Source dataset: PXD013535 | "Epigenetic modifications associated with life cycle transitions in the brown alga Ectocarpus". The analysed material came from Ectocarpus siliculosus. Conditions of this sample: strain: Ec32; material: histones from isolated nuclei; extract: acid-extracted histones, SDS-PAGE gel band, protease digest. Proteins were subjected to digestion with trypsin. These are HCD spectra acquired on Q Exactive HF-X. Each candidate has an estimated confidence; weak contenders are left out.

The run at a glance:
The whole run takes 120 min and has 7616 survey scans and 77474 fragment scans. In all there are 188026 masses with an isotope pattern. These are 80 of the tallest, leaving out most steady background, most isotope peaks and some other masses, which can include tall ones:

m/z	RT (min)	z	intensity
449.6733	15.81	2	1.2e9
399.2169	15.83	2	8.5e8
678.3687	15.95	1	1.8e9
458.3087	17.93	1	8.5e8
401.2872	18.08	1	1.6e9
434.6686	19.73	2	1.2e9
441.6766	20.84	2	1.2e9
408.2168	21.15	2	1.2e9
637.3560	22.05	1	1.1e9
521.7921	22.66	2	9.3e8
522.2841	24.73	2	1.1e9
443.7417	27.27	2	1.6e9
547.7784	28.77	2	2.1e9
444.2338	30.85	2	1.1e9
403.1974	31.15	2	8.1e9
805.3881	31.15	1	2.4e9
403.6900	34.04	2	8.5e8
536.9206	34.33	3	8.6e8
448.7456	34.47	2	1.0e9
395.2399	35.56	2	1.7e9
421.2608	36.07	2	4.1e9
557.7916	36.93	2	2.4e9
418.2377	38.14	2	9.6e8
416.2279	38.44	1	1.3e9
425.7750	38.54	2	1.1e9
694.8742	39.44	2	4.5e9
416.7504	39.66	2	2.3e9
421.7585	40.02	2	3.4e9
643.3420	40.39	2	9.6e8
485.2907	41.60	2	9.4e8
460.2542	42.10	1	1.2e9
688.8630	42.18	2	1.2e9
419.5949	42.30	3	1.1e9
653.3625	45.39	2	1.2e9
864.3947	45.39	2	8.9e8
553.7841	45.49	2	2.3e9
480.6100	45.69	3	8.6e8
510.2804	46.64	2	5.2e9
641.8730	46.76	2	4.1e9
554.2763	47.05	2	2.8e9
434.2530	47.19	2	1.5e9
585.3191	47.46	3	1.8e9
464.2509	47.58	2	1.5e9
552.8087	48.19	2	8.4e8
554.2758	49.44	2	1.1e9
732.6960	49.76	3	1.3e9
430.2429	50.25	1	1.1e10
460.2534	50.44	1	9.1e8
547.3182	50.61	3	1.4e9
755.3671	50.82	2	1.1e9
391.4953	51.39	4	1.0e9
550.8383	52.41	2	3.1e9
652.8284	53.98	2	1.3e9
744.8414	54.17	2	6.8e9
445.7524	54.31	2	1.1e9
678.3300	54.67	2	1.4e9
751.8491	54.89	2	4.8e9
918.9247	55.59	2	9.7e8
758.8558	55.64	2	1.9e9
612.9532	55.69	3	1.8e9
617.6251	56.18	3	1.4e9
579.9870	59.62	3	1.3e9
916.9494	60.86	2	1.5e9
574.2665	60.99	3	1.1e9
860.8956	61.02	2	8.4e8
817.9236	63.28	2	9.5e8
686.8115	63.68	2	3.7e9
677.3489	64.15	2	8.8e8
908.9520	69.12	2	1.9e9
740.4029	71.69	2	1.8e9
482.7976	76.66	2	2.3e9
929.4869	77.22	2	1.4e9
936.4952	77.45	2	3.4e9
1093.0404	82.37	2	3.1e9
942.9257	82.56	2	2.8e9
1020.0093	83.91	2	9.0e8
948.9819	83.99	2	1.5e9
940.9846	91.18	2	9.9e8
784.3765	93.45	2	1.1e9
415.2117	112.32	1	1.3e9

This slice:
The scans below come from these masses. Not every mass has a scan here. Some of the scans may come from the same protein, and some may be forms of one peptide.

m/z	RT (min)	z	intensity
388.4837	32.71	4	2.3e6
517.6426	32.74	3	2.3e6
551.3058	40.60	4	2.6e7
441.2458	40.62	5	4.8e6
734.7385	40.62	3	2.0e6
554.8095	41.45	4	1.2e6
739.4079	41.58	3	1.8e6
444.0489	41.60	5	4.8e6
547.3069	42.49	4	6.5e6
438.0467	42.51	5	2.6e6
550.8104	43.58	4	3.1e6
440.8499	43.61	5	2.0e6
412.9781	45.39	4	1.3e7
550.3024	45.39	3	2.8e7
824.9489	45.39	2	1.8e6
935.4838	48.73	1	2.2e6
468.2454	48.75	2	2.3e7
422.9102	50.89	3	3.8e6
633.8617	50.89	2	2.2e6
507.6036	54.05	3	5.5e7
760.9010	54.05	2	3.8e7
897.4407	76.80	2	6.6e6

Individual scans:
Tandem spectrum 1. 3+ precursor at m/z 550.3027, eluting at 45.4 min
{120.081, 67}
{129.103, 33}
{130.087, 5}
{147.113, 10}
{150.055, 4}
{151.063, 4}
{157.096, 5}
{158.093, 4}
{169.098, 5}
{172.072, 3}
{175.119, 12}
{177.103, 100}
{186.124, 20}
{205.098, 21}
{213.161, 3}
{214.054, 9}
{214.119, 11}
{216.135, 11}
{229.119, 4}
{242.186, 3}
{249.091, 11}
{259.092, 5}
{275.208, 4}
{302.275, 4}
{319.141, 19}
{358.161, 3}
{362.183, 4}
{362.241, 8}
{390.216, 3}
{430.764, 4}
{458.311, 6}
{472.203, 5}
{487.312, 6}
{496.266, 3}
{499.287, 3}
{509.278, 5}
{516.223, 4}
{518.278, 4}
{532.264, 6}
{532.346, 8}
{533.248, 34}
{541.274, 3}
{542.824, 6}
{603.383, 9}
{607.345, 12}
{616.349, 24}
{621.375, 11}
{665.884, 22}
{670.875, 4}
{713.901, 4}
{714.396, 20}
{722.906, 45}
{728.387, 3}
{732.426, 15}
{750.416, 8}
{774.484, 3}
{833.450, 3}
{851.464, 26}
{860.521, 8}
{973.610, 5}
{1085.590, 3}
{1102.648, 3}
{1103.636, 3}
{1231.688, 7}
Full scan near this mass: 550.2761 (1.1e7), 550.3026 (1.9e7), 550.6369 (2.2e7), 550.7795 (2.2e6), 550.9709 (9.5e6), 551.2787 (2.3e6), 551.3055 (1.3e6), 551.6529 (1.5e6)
Ranking:
1. GFNVEELKEAGISKK, probability 0.99
Protein: 60S ribosomal protein L13 (Esi_0084_0036, D7G7K6)
Peak assignments: y1 +K at 147.113, y2 +K at 275.208, y3 +S at 362.241, y5 +GI at 532.346, y6 +A at 603.383, y7 +E at 732.426, y8 +K at 860.521, y8^2+ at 430.764, y9 +L at 973.610, y9^2+ at 487.312, y10 +E at 1102.648, y11 +E at 1231.688, y11^2+ at 616.349, y12^2+ +V at 665.884, y13^2+ +N at 722.906, b2 +GF at 205.098, b3 +N at 319.141, y1-H2O at 129.103, y1-NH3 at 130.087, y10-H2O^2+ at 542.824, y11-H2O^2+ at 607.345, y13-H2O^2+ at 713.901, y13-NH3^2+ at 714.396, a2 at 177.103, int. NV-CO at 186.124, int. NV at 214.119, int. SK at 216.135, int. VE at 229.119, int. LK at 242.186, int. EE at 259.092, int. VEE at 358.161, int. NVEE at 472.203, imm(F) at 120.081

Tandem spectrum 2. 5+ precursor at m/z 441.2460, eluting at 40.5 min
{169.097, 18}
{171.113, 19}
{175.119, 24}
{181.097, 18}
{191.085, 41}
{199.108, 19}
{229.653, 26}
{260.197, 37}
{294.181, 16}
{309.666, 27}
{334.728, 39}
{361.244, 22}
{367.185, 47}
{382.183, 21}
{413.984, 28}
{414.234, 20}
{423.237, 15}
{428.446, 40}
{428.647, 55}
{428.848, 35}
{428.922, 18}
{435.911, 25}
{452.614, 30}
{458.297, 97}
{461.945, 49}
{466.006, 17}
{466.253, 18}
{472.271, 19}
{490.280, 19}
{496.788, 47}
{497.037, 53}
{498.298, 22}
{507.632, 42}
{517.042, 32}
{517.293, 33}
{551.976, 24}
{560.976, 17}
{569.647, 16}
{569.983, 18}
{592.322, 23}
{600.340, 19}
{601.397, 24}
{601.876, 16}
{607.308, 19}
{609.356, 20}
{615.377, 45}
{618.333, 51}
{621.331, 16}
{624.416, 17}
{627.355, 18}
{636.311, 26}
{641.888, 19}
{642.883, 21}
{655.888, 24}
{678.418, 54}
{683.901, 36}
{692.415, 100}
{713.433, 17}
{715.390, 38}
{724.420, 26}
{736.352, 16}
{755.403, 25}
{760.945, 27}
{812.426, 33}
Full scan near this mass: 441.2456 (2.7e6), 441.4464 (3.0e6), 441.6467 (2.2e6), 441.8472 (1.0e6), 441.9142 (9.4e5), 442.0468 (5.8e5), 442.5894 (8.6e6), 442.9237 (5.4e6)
Ranking:
1. M[Oxidation]APRPTQLLRPAVHC[Carbamidomethyl]PTIK, probability 0.90
Protein: 60S ribosomal protein L13 (Esi_0084_0036, D7G7K6)
Peak assignments: y2 +IK at 260.197, y3 +T at 361.244, y4 +P at 458.297, y4^2+ at 229.653, y5 +C[Carbamidomethyl] at 618.333, y5^2+ at 309.666, b13^2+ at 724.420, a2 at 191.085, prec-CH4SO^5+ at 428.446, prec-CH4SO^5+ 13C at 428.647, prec-CH4SO^5+ 13C2 at 428.848

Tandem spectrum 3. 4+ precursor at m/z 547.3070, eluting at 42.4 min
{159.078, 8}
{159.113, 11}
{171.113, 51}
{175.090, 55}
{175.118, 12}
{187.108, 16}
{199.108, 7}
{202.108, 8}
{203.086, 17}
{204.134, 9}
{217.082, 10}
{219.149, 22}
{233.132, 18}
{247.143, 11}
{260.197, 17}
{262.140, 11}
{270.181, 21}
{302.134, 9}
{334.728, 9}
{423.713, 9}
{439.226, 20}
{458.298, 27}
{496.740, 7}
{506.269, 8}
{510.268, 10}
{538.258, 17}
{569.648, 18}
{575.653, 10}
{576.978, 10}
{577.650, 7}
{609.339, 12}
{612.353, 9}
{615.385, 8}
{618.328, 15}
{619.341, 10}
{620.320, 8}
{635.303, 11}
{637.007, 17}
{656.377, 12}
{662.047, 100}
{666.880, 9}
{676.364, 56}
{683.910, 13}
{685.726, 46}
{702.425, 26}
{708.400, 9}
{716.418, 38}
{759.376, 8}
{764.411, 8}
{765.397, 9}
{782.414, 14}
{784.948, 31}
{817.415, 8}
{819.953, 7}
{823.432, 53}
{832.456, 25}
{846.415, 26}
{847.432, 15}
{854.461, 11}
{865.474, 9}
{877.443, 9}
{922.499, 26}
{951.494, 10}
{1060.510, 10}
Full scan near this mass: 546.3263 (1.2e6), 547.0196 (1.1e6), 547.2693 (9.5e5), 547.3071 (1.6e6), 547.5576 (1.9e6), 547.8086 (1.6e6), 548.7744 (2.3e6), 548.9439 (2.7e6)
Relative to scan 2, the neutral mass is about 15.99 Da lighter. Recurring here: that scan's y2, y4 and y5. Moved by the same mass, divided by the ion's charge: scan 2's b13^2+ to 716.418.
Ranking:
1. MAPRPTQLLRPAVHC[Carbamidomethyl]PTIK, probability 0.90
Protein: 60S ribosomal protein L13 (Esi_0084_0036, D7G7K6)
Peak assignments: y2 +IK at 260.197, y4 +PT at 458.298, y5 +C[Carbamidomethyl] at 618.328, y7 +VH at 854.461, y17^3+ at 662.047, y18^3+ +A at 685.726, b2 +MA at 203.086, b12^2+ at 666.880, b13^2+ +V at 716.418, b14^2+ +H at 784.948, b15^3+ +C[Carbamidomethyl] at 576.978, a2 at 175.090

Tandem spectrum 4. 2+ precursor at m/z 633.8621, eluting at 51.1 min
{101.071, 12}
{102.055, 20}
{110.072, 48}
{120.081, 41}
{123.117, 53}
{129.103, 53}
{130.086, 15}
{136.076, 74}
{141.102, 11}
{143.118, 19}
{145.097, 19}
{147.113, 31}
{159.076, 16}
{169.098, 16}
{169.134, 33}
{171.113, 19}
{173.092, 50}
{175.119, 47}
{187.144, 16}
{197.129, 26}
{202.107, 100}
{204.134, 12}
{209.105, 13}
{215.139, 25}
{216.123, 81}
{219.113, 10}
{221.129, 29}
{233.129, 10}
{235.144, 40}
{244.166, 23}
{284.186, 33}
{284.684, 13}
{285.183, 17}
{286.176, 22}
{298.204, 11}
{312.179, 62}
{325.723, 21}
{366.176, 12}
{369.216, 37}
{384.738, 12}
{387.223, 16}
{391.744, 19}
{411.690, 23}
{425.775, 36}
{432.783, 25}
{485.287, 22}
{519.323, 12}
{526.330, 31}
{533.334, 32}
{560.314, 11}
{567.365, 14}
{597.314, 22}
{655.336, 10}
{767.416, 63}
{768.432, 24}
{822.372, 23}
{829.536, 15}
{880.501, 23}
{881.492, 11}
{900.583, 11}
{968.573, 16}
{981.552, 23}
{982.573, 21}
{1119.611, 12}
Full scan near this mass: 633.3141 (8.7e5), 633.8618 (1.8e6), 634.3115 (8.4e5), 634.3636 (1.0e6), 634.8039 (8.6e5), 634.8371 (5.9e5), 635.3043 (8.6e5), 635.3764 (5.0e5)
Ranking:
1. TALTIGIAVDHR, probability 0.99
Protein: 60S ribosomal protein L13 (Esi_0084_0036, D7G7K6)
Peak assignments: y1 +R at 175.119, y2 +H at 312.179, y5 +AVD at 597.314, y7 +GI at 767.416, y8 +I at 880.501, y9 +T at 981.552, b2 +TA at 173.092, b3 +L at 286.176, b4 +T at 387.223, b4-H2O at 369.216, a2 at 145.097, imm(H) at 110.072

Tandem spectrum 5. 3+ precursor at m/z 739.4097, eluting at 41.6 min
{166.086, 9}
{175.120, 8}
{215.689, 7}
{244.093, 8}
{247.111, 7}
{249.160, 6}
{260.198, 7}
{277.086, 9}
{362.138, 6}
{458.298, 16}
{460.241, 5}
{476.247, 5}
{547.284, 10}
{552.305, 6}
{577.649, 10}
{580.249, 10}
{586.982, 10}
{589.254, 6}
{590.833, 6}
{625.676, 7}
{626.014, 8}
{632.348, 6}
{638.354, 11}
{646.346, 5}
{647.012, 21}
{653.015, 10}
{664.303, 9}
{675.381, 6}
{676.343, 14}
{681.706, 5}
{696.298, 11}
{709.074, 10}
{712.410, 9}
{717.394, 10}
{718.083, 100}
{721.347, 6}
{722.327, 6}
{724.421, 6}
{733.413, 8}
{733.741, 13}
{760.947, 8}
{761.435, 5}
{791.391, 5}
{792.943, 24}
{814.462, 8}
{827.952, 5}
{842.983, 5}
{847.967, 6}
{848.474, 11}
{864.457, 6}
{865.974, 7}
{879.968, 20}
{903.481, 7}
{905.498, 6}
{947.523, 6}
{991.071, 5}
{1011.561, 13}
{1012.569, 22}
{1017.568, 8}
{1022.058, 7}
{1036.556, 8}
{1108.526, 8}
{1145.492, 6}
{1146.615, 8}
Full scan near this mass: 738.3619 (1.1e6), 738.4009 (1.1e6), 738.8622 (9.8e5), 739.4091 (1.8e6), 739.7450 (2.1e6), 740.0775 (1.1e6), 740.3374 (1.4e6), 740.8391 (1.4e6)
Ranking:
1. M[Oxidation]APRPTQLLRPAVHC[Propionamide]PTIK, probability 0.35
2. anything else, probability 0.65
Protein: 60S ribosomal protein L13 (Esi_0084_0036, D7G7K6), if the peptide is right
Peak assignments: y2 +IK at 260.198, y4 +PT at 458.298, y5 +C[Propionamide] at 632.348, y9 at 1036.556, b10^2+ at 590.833, b13^2+ +PAV at 724.421, b14^2+ +H at 792.943, b15^2+ +C[Propionamide] at 879.968, y17-NH3^2+ at 991.071, prec-CH4SO^3+ at 718.083, prec-H2O^3+ at 733.413, prec-NH3^3+ at 733.741

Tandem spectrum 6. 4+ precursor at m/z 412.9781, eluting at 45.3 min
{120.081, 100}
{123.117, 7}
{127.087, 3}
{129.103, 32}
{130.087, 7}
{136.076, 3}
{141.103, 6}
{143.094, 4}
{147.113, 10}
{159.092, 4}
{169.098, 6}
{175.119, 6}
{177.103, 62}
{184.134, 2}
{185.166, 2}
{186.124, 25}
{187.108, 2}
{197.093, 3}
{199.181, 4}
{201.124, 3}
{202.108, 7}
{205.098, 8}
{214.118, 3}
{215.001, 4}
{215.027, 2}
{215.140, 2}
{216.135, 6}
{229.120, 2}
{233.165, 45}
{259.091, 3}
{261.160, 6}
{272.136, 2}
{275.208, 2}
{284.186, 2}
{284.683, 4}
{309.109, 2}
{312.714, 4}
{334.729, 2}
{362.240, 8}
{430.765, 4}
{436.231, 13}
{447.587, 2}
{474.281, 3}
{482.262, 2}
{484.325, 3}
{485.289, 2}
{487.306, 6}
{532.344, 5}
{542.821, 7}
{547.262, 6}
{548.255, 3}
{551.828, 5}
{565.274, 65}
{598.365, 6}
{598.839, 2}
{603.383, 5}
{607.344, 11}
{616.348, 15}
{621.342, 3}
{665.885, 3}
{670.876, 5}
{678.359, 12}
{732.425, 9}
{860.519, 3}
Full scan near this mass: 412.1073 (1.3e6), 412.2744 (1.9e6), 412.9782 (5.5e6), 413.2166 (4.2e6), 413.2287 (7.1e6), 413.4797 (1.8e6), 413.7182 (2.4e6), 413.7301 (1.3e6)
The same neutral mass as scan 1, in a different charge state and at about the same time. Shared peaks include that scan's y5, y6, y7, y8, y8^2+, y9^2+, y11^2+ and y12^2+.
Ranking:
1. GFNVEELKEAGISKK, probability 0.99
Protein: 60S ribosomal protein L13 (Esi_0084_0036, D7G7K6)
Peak assignments: y1 +K at 147.113, y2 +K at 275.208, y3 +S at 362.240, y5 +GI at 532.344, y6 +A at 603.383, y7 +E at 732.425, y8 +K at 860.519, y8^2+ at 430.765, y9^2+ +L at 487.306, y10^2+ +E at 551.828, y11^2+ +E at 616.348, y12^2+ +V at 665.885, b2 +GF at 205.098, y1-H2O at 129.103, y1-NH3 at 130.087, y10-H2O^2+ at 542.821, y11-H2O^2+ at 607.344, a2 at 177.103, int. NV-CO at 186.124, int. IS at 201.124, int. NV at 214.118, int. SK at 216.135, int. VE at 229.120, int. EE at 259.091, imm(F) at 120.081

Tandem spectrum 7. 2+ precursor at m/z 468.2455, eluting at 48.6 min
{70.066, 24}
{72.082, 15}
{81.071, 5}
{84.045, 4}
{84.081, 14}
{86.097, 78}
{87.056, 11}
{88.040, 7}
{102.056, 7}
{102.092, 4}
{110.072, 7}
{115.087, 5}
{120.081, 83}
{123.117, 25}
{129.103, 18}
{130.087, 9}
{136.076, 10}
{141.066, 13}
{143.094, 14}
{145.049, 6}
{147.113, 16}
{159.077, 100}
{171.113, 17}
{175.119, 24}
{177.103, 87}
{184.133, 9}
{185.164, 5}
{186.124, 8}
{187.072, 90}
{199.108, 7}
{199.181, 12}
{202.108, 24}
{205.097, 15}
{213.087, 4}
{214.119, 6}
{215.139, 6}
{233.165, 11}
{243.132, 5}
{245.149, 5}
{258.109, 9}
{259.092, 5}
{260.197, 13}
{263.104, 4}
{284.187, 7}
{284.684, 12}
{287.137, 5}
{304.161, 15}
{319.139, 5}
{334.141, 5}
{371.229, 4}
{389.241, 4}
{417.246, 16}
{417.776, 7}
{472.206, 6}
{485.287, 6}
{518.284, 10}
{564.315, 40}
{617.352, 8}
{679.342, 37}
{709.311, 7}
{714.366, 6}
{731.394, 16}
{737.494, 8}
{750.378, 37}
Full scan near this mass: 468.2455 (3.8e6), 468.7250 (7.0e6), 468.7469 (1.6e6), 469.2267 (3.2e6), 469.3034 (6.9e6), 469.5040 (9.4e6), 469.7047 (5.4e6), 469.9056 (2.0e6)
Compared with scan 1, the neutral mass is about 713.41 Da lighter. Recurring here: that scan's b2, b3 and y1. Moved by the same mass: that scan's y9 to 260.197 (y2 here), y10 to 389.241 (y3 here), y11 to 518.284 (y4 here).
Ranking:
1. GFNVEELK, probability 0.99
Protein: 60S ribosomal protein L13 (Esi_0084_0036, D7G7K6)
Peak assignments: y1 +K at 147.113, y2 +L at 260.197, y3 +E at 389.241, y4 +E at 518.284, y5 +V at 617.352, y6 +N at 731.394, b2 +GF at 205.097, b3 +N at 319.139, y1-H2O at 129.103, y1-NH3 at 130.087, y3-H2O at 371.229, y6-NH3 at 714.366, a2 at 177.103, int. NVEE at 472.206, imm(V) at 72.082, imm(E-H2O) at 84.045, imm(K-NH3) at 84.081, imm(L/I) at 86.097, imm(N) at 87.056, imm(E) at 102.056, imm(F) at 120.081
Probably mixed in: DAADFIER (2+), giving y1 at 175.119, b2 at 187.072, b3 at 258.109, y2 at 304.161, y3 at 417.246, y4 at 564.315, y5 at 679.342, y6 at 750.378

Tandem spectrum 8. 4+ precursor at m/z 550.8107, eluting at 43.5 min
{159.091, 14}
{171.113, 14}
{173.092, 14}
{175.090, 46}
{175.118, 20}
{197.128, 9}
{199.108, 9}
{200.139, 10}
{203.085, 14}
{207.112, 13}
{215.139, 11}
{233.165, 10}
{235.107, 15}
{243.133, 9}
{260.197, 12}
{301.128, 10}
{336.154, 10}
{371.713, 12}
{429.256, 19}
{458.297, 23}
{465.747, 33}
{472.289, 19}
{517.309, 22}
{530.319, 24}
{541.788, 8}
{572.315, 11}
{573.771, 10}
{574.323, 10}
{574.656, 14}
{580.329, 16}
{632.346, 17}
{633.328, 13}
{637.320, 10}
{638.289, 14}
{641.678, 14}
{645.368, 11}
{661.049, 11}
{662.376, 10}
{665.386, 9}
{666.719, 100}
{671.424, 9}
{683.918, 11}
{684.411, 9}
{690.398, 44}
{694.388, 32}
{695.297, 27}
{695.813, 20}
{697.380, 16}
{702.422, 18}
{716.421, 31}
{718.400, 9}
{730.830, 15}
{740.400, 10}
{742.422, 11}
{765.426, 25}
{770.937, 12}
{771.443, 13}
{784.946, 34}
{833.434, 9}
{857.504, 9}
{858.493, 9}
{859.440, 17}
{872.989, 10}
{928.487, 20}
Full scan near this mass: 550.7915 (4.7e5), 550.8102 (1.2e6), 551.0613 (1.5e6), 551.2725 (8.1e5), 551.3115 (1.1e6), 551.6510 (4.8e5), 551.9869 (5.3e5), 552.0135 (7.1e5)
Ranking:
1. MAPRPTQLLRPAVHC[Propionamide]PTIK, probability 0.40
2. anything else, probability 0.60
Protein: 60S ribosomal protein L13 (Esi_0084_0036, D7G7K6), if the peptide is right
Peak assignments: y2 +IK at 260.197, y4 +PT at 458.297, y5 +C[Propionamide] at 632.346, y17^3+ at 666.719, y18^3+ +A at 690.398, b2 +MA at 203.085, b13^2+ at 716.421, b14^2+ +H at 784.946, b10-NH3^2+ at 574.323, a2 at 175.090

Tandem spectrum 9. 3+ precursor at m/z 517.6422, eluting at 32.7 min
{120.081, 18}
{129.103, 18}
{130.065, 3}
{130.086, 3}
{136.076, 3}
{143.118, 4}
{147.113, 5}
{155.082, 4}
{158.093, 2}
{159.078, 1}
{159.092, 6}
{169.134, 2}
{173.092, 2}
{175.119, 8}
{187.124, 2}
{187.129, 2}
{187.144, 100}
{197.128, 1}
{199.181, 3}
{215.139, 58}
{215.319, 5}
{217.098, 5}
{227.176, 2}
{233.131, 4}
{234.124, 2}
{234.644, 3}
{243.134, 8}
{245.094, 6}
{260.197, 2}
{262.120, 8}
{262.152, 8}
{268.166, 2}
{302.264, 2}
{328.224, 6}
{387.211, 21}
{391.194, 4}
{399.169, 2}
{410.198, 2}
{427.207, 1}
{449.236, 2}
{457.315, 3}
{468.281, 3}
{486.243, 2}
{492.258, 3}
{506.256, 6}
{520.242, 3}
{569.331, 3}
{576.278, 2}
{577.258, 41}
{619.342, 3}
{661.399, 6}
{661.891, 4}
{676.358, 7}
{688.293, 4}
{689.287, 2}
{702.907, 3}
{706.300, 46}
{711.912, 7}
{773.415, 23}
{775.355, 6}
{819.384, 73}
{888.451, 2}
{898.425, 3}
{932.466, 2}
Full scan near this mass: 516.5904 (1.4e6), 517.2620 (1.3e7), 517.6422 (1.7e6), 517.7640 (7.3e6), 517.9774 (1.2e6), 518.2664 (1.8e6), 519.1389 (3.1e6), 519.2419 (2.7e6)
Ranking:
1. KTALTIGIAVDHRR, probability 0.90
Protein: 60S ribosomal protein L13 (Esi_0084_0036, D7G7K6)
Peak assignments: y1 +R at 175.119, y3 +HR at 468.281, y3^2+ at 234.644, y10^2+ at 569.331, y13^2+ +TAL at 711.912, y1-NH3 at 158.093, y13-H2O^2+ at 702.907
Probably mixed in: TLLEGEESR (2+), giving b2 at 215.139, y2 at 262.152, b3 at 328.224, y3 at 391.194, y4 at 520.242, y5 at 577.258, y6 at 706.300, y7 at 819.384, y8 at 932.466

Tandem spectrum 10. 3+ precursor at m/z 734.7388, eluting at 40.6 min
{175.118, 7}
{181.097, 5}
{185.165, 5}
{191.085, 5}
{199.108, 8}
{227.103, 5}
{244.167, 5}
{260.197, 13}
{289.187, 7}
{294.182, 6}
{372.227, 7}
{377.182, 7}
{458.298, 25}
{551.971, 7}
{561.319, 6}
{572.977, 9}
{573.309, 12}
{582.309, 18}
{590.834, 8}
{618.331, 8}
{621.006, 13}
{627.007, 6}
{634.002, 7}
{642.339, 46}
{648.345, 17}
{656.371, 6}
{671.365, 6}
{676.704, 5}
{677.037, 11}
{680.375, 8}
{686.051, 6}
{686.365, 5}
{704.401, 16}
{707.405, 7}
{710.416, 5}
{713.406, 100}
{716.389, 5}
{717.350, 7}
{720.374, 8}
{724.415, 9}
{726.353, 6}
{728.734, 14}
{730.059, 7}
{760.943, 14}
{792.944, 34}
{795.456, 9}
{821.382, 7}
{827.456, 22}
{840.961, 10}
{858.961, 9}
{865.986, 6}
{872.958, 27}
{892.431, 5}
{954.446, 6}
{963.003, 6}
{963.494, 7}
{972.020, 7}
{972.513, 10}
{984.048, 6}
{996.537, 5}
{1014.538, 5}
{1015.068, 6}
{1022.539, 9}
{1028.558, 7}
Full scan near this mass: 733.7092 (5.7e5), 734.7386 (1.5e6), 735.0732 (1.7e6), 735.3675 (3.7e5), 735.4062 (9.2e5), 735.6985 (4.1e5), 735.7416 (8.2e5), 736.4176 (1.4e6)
The same neutral mass as scan 2, at another charge and at about the same time. Shared peaks include that scan's b13^2+, y2, y4 and y5.
Ranking:
1. M[Oxidation]APRPTQLLRPAVHC[Carbamidomethyl]PTIK, probability 0.90
Protein: 60S ribosomal protein L13 (Esi_0084_0036, D7G7K6)
Peak assignments: y2 +IK at 260.197, y4 +PT at 458.298, y5 +C[Carbamidomethyl] at 618.331, y9 at 1022.539, y15^2+ at 865.986, b10^2+ at 590.834, b13^2+ +PAV at 724.415, b14^2+ +H at 792.944, b15^2+ +C[Carbamidomethyl] at 872.958, b18^2+ +PTI at 1028.558, y17-NH3^2+ at 984.048, b17-H2O^2+ at 963.003, b17-NH3^2+ at 963.494, a2 at 191.085, prec-CH4SO^3+ at 713.406, prec-H2O^3+ at 728.734

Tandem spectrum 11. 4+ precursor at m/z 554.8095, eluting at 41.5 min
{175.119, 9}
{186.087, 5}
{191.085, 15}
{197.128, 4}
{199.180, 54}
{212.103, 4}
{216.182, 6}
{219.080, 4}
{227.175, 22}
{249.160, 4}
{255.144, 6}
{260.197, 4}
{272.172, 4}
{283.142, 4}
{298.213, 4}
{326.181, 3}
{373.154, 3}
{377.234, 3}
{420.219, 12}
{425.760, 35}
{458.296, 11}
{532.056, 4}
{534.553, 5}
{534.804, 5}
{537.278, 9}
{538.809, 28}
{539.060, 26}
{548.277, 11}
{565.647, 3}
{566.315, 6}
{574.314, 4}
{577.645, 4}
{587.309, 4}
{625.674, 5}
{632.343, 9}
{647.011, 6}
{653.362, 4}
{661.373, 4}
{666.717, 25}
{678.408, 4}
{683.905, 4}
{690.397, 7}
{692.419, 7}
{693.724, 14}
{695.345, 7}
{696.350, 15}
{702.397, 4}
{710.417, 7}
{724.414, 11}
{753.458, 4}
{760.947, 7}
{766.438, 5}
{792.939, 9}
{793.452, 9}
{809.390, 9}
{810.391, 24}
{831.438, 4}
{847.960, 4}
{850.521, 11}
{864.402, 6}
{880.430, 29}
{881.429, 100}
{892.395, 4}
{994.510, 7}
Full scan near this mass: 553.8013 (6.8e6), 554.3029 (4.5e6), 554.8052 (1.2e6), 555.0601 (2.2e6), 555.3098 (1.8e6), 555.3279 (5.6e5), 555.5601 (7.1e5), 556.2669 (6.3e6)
Ranking:
1. M[Oxidation]APRPTQLLRPAVHC[Propionamide]PTIK, probability 0.35
2. anything else, probability 0.65
Protein: 60S ribosomal protein L13 (Esi_0084_0036, D7G7K6), if the peptide is right
Peak assignments: y2 +IK at 260.197, y4 +PT at 458.296, y5 +C[Propionamide] at 632.343, y17^3+ at 666.717, y18^3+ +A at 690.397, b2 +M[Oxidation]A at 219.080, b13^2+ at 724.414, b14^2+ +H at 792.939, a2 at 191.085, prec-CH4SO^4+ at 538.809, prec-CH4SO^4+ 13C at 539.060

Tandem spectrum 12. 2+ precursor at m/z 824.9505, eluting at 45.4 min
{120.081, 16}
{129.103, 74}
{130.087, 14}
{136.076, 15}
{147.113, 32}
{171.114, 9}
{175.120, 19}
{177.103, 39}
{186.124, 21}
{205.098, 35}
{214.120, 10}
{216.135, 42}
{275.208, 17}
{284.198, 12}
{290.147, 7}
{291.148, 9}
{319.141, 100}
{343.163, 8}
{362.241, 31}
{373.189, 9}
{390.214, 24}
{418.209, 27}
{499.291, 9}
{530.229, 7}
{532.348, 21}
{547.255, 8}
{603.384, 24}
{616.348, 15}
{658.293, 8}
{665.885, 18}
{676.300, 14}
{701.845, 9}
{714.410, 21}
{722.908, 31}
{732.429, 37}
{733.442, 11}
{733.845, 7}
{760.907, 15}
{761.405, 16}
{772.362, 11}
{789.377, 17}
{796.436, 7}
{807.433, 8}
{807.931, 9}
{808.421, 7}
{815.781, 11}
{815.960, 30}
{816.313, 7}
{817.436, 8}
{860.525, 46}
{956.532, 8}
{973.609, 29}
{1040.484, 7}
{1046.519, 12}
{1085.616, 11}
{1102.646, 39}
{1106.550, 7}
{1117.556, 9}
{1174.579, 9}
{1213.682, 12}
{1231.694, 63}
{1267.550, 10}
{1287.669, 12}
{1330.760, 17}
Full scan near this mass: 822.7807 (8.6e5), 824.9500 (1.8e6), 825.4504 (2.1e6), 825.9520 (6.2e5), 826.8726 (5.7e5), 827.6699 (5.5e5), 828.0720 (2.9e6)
The same neutral mass as scan 1, in a different charge state and at about the same time. Recurring here: that scan's y7, y8, y9, y10, y11, y11^2+, y12^2+ and y13^2+.
Ranking:
1. GFNVEELKEAGISKK, probability 0.99
Protein: 60S ribosomal protein L13 (Esi_0084_0036, D7G7K6)
Peak assignments: y1 +K at 147.113, y2 +K at 275.208, y3 +S at 362.241, y5 +GI at 532.348, y6 +A at 603.384, y7 +E at 732.429, y8 +K at 860.525, y9 +L at 973.609, y10 +E at 1102.646, y11 +E at 1231.694, y11^2+ at 616.348, y12 +V at 1330.760, y12^2+ at 665.885, y13^2+ +N at 722.908, y14^2+ +F at 796.436, b2 +GF at 205.098, b3 +N at 319.141, b4 +V at 418.209, b5 +E at 547.255, b6 +E at 676.300, b7 +L at 789.377, b9 +KE at 1046.519, b10 +A at 1117.556, b11 +G at 1174.579, b12 +I at 1287.669, y1-H2O at 129.103, y1-NH3 at 130.087, y10-NH3 at 1085.616, y11-H2O at 1213.682, b5-NH3 at 530.229, a2 at 177.103, a3 at 291.148, a4 at 390.214, int. GI at 171.114, int. NV-CO at 186.124, int. NV at 214.120, int. SK at 216.135, int. NVE at 343.163, imm(F) at 120.081

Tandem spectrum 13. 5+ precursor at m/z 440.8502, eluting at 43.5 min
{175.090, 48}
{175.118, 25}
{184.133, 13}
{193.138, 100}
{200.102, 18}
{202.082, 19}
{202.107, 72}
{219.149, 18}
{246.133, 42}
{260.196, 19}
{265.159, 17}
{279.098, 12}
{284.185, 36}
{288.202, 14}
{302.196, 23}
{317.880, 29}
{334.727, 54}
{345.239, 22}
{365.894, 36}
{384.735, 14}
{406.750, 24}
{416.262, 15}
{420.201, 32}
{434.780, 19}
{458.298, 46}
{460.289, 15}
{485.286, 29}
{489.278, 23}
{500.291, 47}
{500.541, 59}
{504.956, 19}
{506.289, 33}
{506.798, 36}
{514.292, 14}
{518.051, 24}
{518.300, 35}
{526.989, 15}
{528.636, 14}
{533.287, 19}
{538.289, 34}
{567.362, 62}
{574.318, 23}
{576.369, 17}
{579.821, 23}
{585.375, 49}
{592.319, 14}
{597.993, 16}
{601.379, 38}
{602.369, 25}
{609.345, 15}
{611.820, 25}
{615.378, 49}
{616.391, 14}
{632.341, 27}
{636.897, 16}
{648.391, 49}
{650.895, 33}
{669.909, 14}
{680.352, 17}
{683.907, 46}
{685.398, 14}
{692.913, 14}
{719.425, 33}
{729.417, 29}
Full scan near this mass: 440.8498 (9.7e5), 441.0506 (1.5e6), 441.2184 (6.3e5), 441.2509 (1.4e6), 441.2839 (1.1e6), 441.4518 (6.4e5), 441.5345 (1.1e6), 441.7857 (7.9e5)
Ranking:
1. MAPRPTQLLRPAVHC[Propionamide]PTIK, probability 0.25
2. anything else, probability 0.75
Protein: 60S ribosomal protein L13 (Esi_0084_0036, D7G7K6), if the peptide is right
Peak assignments: y2 +IK at 260.196, y4 +PT at 458.298, y5 +C[Propionamide] at 632.341, b10-NH3^2+ at 574.318, a2 at 175.090

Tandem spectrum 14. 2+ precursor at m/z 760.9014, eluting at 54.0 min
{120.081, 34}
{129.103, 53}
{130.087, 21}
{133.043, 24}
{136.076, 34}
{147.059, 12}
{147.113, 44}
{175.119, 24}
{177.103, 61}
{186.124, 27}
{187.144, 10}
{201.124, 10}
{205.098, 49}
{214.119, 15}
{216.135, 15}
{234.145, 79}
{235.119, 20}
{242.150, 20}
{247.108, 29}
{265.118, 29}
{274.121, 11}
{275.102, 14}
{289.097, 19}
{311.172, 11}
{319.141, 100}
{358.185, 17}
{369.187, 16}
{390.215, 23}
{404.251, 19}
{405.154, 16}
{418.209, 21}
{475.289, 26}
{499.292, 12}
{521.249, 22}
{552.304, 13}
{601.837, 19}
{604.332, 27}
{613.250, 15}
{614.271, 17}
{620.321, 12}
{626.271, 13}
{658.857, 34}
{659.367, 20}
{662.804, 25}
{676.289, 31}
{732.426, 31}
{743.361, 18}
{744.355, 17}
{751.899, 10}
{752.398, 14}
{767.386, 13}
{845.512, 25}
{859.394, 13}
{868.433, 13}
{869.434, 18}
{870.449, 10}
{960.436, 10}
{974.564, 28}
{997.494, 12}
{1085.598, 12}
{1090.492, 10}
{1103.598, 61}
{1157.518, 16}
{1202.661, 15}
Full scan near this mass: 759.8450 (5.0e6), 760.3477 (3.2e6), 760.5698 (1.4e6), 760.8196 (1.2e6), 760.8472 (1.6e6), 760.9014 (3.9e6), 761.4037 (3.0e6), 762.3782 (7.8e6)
Compared with scan 6, the neutral mass is about 128.10 Da lighter. Recurring here: scan 6's b2 and y1. Moved by the same mass: that scan's y3 to 234.145 (y2 here), y5 to 404.251 (y4 here), y6 to 475.289 (y5 here), y7 to 604.332 (y6 here), y8 to 732.426 (y7 here).
Ranking:
1. GFNVEELKEAGISK, probability 0.99
Protein: 60S ribosomal protein L13 (Esi_0084_0036, D7G7K6)
Peak assignments: y1 +K at 147.113, y2 +S at 234.145, y4 +GI at 404.251, y5 +A at 475.289, y6 +E at 604.332, y7 +K at 732.426, y8 +L at 845.512, y10 +EE at 1103.598, y10^2+ at 552.304, y11 +V at 1202.661, y11^2+ at 601.837, y12^2+ +N at 658.857, b2 +GF at 205.098, b3 +N at 319.141, b4 +V at 418.209, b6 +EE at 676.289, y1-H2O at 129.103, y1-NH3 at 130.087, y2-H2O at 216.135, a2 at 177.103, a4 at 390.215, prec-H2O^2+ at 751.899, int. NV-CO at 186.124, int. IS at 201.124, int. NV at 214.119, int. AGI at 242.150, imm(F) at 120.081, prec-H2O^2+ 13C at 752.398

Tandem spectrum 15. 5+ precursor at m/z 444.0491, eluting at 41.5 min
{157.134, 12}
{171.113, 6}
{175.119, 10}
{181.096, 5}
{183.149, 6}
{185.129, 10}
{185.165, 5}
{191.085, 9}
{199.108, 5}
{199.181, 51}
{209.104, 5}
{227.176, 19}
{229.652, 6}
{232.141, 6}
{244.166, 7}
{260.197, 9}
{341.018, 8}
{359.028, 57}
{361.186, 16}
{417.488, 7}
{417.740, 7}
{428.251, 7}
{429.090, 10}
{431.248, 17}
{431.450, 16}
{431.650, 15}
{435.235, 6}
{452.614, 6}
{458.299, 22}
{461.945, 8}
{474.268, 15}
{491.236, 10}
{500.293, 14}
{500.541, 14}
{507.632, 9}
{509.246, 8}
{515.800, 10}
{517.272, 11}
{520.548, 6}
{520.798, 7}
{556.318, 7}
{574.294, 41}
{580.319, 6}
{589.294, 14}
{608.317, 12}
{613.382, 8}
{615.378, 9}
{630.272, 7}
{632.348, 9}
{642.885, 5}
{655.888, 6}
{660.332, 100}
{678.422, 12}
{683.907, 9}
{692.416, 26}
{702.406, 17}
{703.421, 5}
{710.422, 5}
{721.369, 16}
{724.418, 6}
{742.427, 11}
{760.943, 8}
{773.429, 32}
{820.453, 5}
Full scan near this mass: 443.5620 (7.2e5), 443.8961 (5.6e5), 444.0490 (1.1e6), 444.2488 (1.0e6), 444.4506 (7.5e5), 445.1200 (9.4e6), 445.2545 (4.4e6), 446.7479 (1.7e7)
Ranking: no confident match

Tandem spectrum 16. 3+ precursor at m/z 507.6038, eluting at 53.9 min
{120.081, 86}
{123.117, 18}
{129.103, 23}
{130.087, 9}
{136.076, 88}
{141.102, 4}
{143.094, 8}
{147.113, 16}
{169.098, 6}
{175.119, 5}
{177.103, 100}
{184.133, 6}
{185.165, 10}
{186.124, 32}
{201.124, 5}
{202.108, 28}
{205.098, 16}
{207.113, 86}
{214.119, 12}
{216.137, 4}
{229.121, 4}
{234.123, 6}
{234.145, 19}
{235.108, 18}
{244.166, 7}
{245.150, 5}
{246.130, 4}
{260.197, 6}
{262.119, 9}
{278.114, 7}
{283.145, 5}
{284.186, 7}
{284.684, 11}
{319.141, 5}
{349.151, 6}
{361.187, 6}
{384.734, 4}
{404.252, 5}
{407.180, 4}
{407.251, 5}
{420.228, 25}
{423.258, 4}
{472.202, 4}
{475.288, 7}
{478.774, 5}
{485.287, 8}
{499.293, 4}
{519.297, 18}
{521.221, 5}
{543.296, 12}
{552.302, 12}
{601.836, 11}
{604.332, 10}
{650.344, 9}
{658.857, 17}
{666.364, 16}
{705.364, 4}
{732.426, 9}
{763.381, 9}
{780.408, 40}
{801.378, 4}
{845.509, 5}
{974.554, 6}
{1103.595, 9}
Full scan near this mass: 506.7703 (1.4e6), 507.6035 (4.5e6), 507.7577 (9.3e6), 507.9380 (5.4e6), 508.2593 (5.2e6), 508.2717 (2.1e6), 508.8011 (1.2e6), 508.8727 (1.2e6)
The same neutral mass as scan 14, at another charge and at about the same time. Shared peaks include that scan's y5, y6, y7, y8, y10, y10^2+, y11^2+ and y12^2+.
Ranking:
1. GFNVEELKEAGISK, probability 0.99
Protein: 60S ribosomal protein L13 (Esi_0084_0036, D7G7K6)
Peak assignments: y1 +K at 147.113, y2 +S at 234.145, y4 +GI at 404.252, y5 +A at 475.288, y6 +E at 604.332, y7 +K at 732.426, y8 +L at 845.509, y8^2+ at 423.258, y9 +E at 974.554, y10 +E at 1103.595, y10^2+ at 552.302, y11^2+ +V at 601.836, y12^2+ +N at 658.857, b2 +GF at 205.098, b3 +N at 319.141, y1-H2O at 129.103, y1-NH3 at 130.087, y2-H2O at 216.137, y9-H2O^2+ at 478.774, y10-H2O^2+ at 543.296, y12-NH3^2+ at 650.344, a2 at 177.103, int. FNV at 361.187, int. NVEE at 472.202, imm(F) at 120.081
Probably mixed in: AYNFVC[Carbamidomethyl]LK (2+), giving b2 at 235.108, y2 at 260.197, b3 at 349.151, y3 at 420.228, y4 at 519.297, y5 at 666.364, y6 at 780.408

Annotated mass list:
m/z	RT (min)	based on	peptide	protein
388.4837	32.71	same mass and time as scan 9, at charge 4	KTALTIGIAVDHRR	60S ribosomal protein L13 (D7G7K6)
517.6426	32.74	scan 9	KTALTIGIAVDHRR	60S ribosomal protein L13 (D7G7K6)
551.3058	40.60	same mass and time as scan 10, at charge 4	M[Oxidation]APRPTQLLRPAVHC[Carbamidomethyl]PTIK	60S ribosomal protein L13 (D7G7K6)
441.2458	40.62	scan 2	M[Oxidation]APRPTQLLRPAVHC[Carbamidomethyl]PTIK	60S ribosomal protein L13 (D7G7K6)
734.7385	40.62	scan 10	M[Oxidation]APRPTQLLRPAVHC[Carbamidomethyl]PTIK	60S ribosomal protein L13 (D7G7K6)
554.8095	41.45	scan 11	M[Oxidation]APRPTQLLRPAVHC[Propionamide]PTIK (only a guess)	60S ribosomal protein L13 (D7G7K6), if the peptide is right
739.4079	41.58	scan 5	M[Oxidation]APRPTQLLRPAVHC[Propionamide]PTIK (only a guess)	60S ribosomal protein L13 (D7G7K6), if the peptide is right
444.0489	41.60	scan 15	not assigned	-
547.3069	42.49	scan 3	MAPRPTQLLRPAVHC[Carbamidomethyl]PTIK	60S ribosomal protein L13 (D7G7K6)
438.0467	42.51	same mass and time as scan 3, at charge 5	MAPRPTQLLRPAVHC[Carbamidomethyl]PTIK	60S ribosomal protein L13 (D7G7K6)
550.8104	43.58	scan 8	MAPRPTQLLRPAVHC[Propionamide]PTIK (only a guess)	60S ribosomal protein L13 (D7G7K6), if the peptide is right
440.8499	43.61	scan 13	MAPRPTQLLRPAVHC[Propionamide]PTIK (only a guess)	60S ribosomal protein L13 (D7G7K6), if the peptide is right
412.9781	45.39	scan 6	GFNVEELKEAGISKK	60S ribosomal protein L13 (D7G7K6)
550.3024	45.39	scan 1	GFNVEELKEAGISKK	60S ribosomal protein L13 (D7G7K6)
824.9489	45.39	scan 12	GFNVEELKEAGISKK	60S ribosomal protein L13 (D7G7K6)
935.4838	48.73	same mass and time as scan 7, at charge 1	GFNVEELK	60S ribosomal protein L13 (D7G7K6)
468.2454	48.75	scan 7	GFNVEELK	60S ribosomal protein L13 (D7G7K6)
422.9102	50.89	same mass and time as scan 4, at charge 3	TALTIGIAVDHR	60S ribosomal protein L13 (D7G7K6)
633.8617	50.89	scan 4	TALTIGIAVDHR	60S ribosomal protein L13 (D7G7K6)
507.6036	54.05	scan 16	GFNVEELKEAGISK	60S ribosomal protein L13 (D7G7K6)
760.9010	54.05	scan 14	GFNVEELKEAGISK	60S ribosomal protein L13 (D7G7K6)
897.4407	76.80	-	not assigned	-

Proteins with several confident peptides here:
- Scans 1, 2, 3, 4, 6, 7, 9, 10, 12, 14 and 16: 6 peptides of 60S ribosomal protein L13 (Esi_0084_0036, D7G7K6). These scans cover residues 45-63 and 73-100 of its 204 residues. Scans 5, 8, 11 and 13 may belong here too.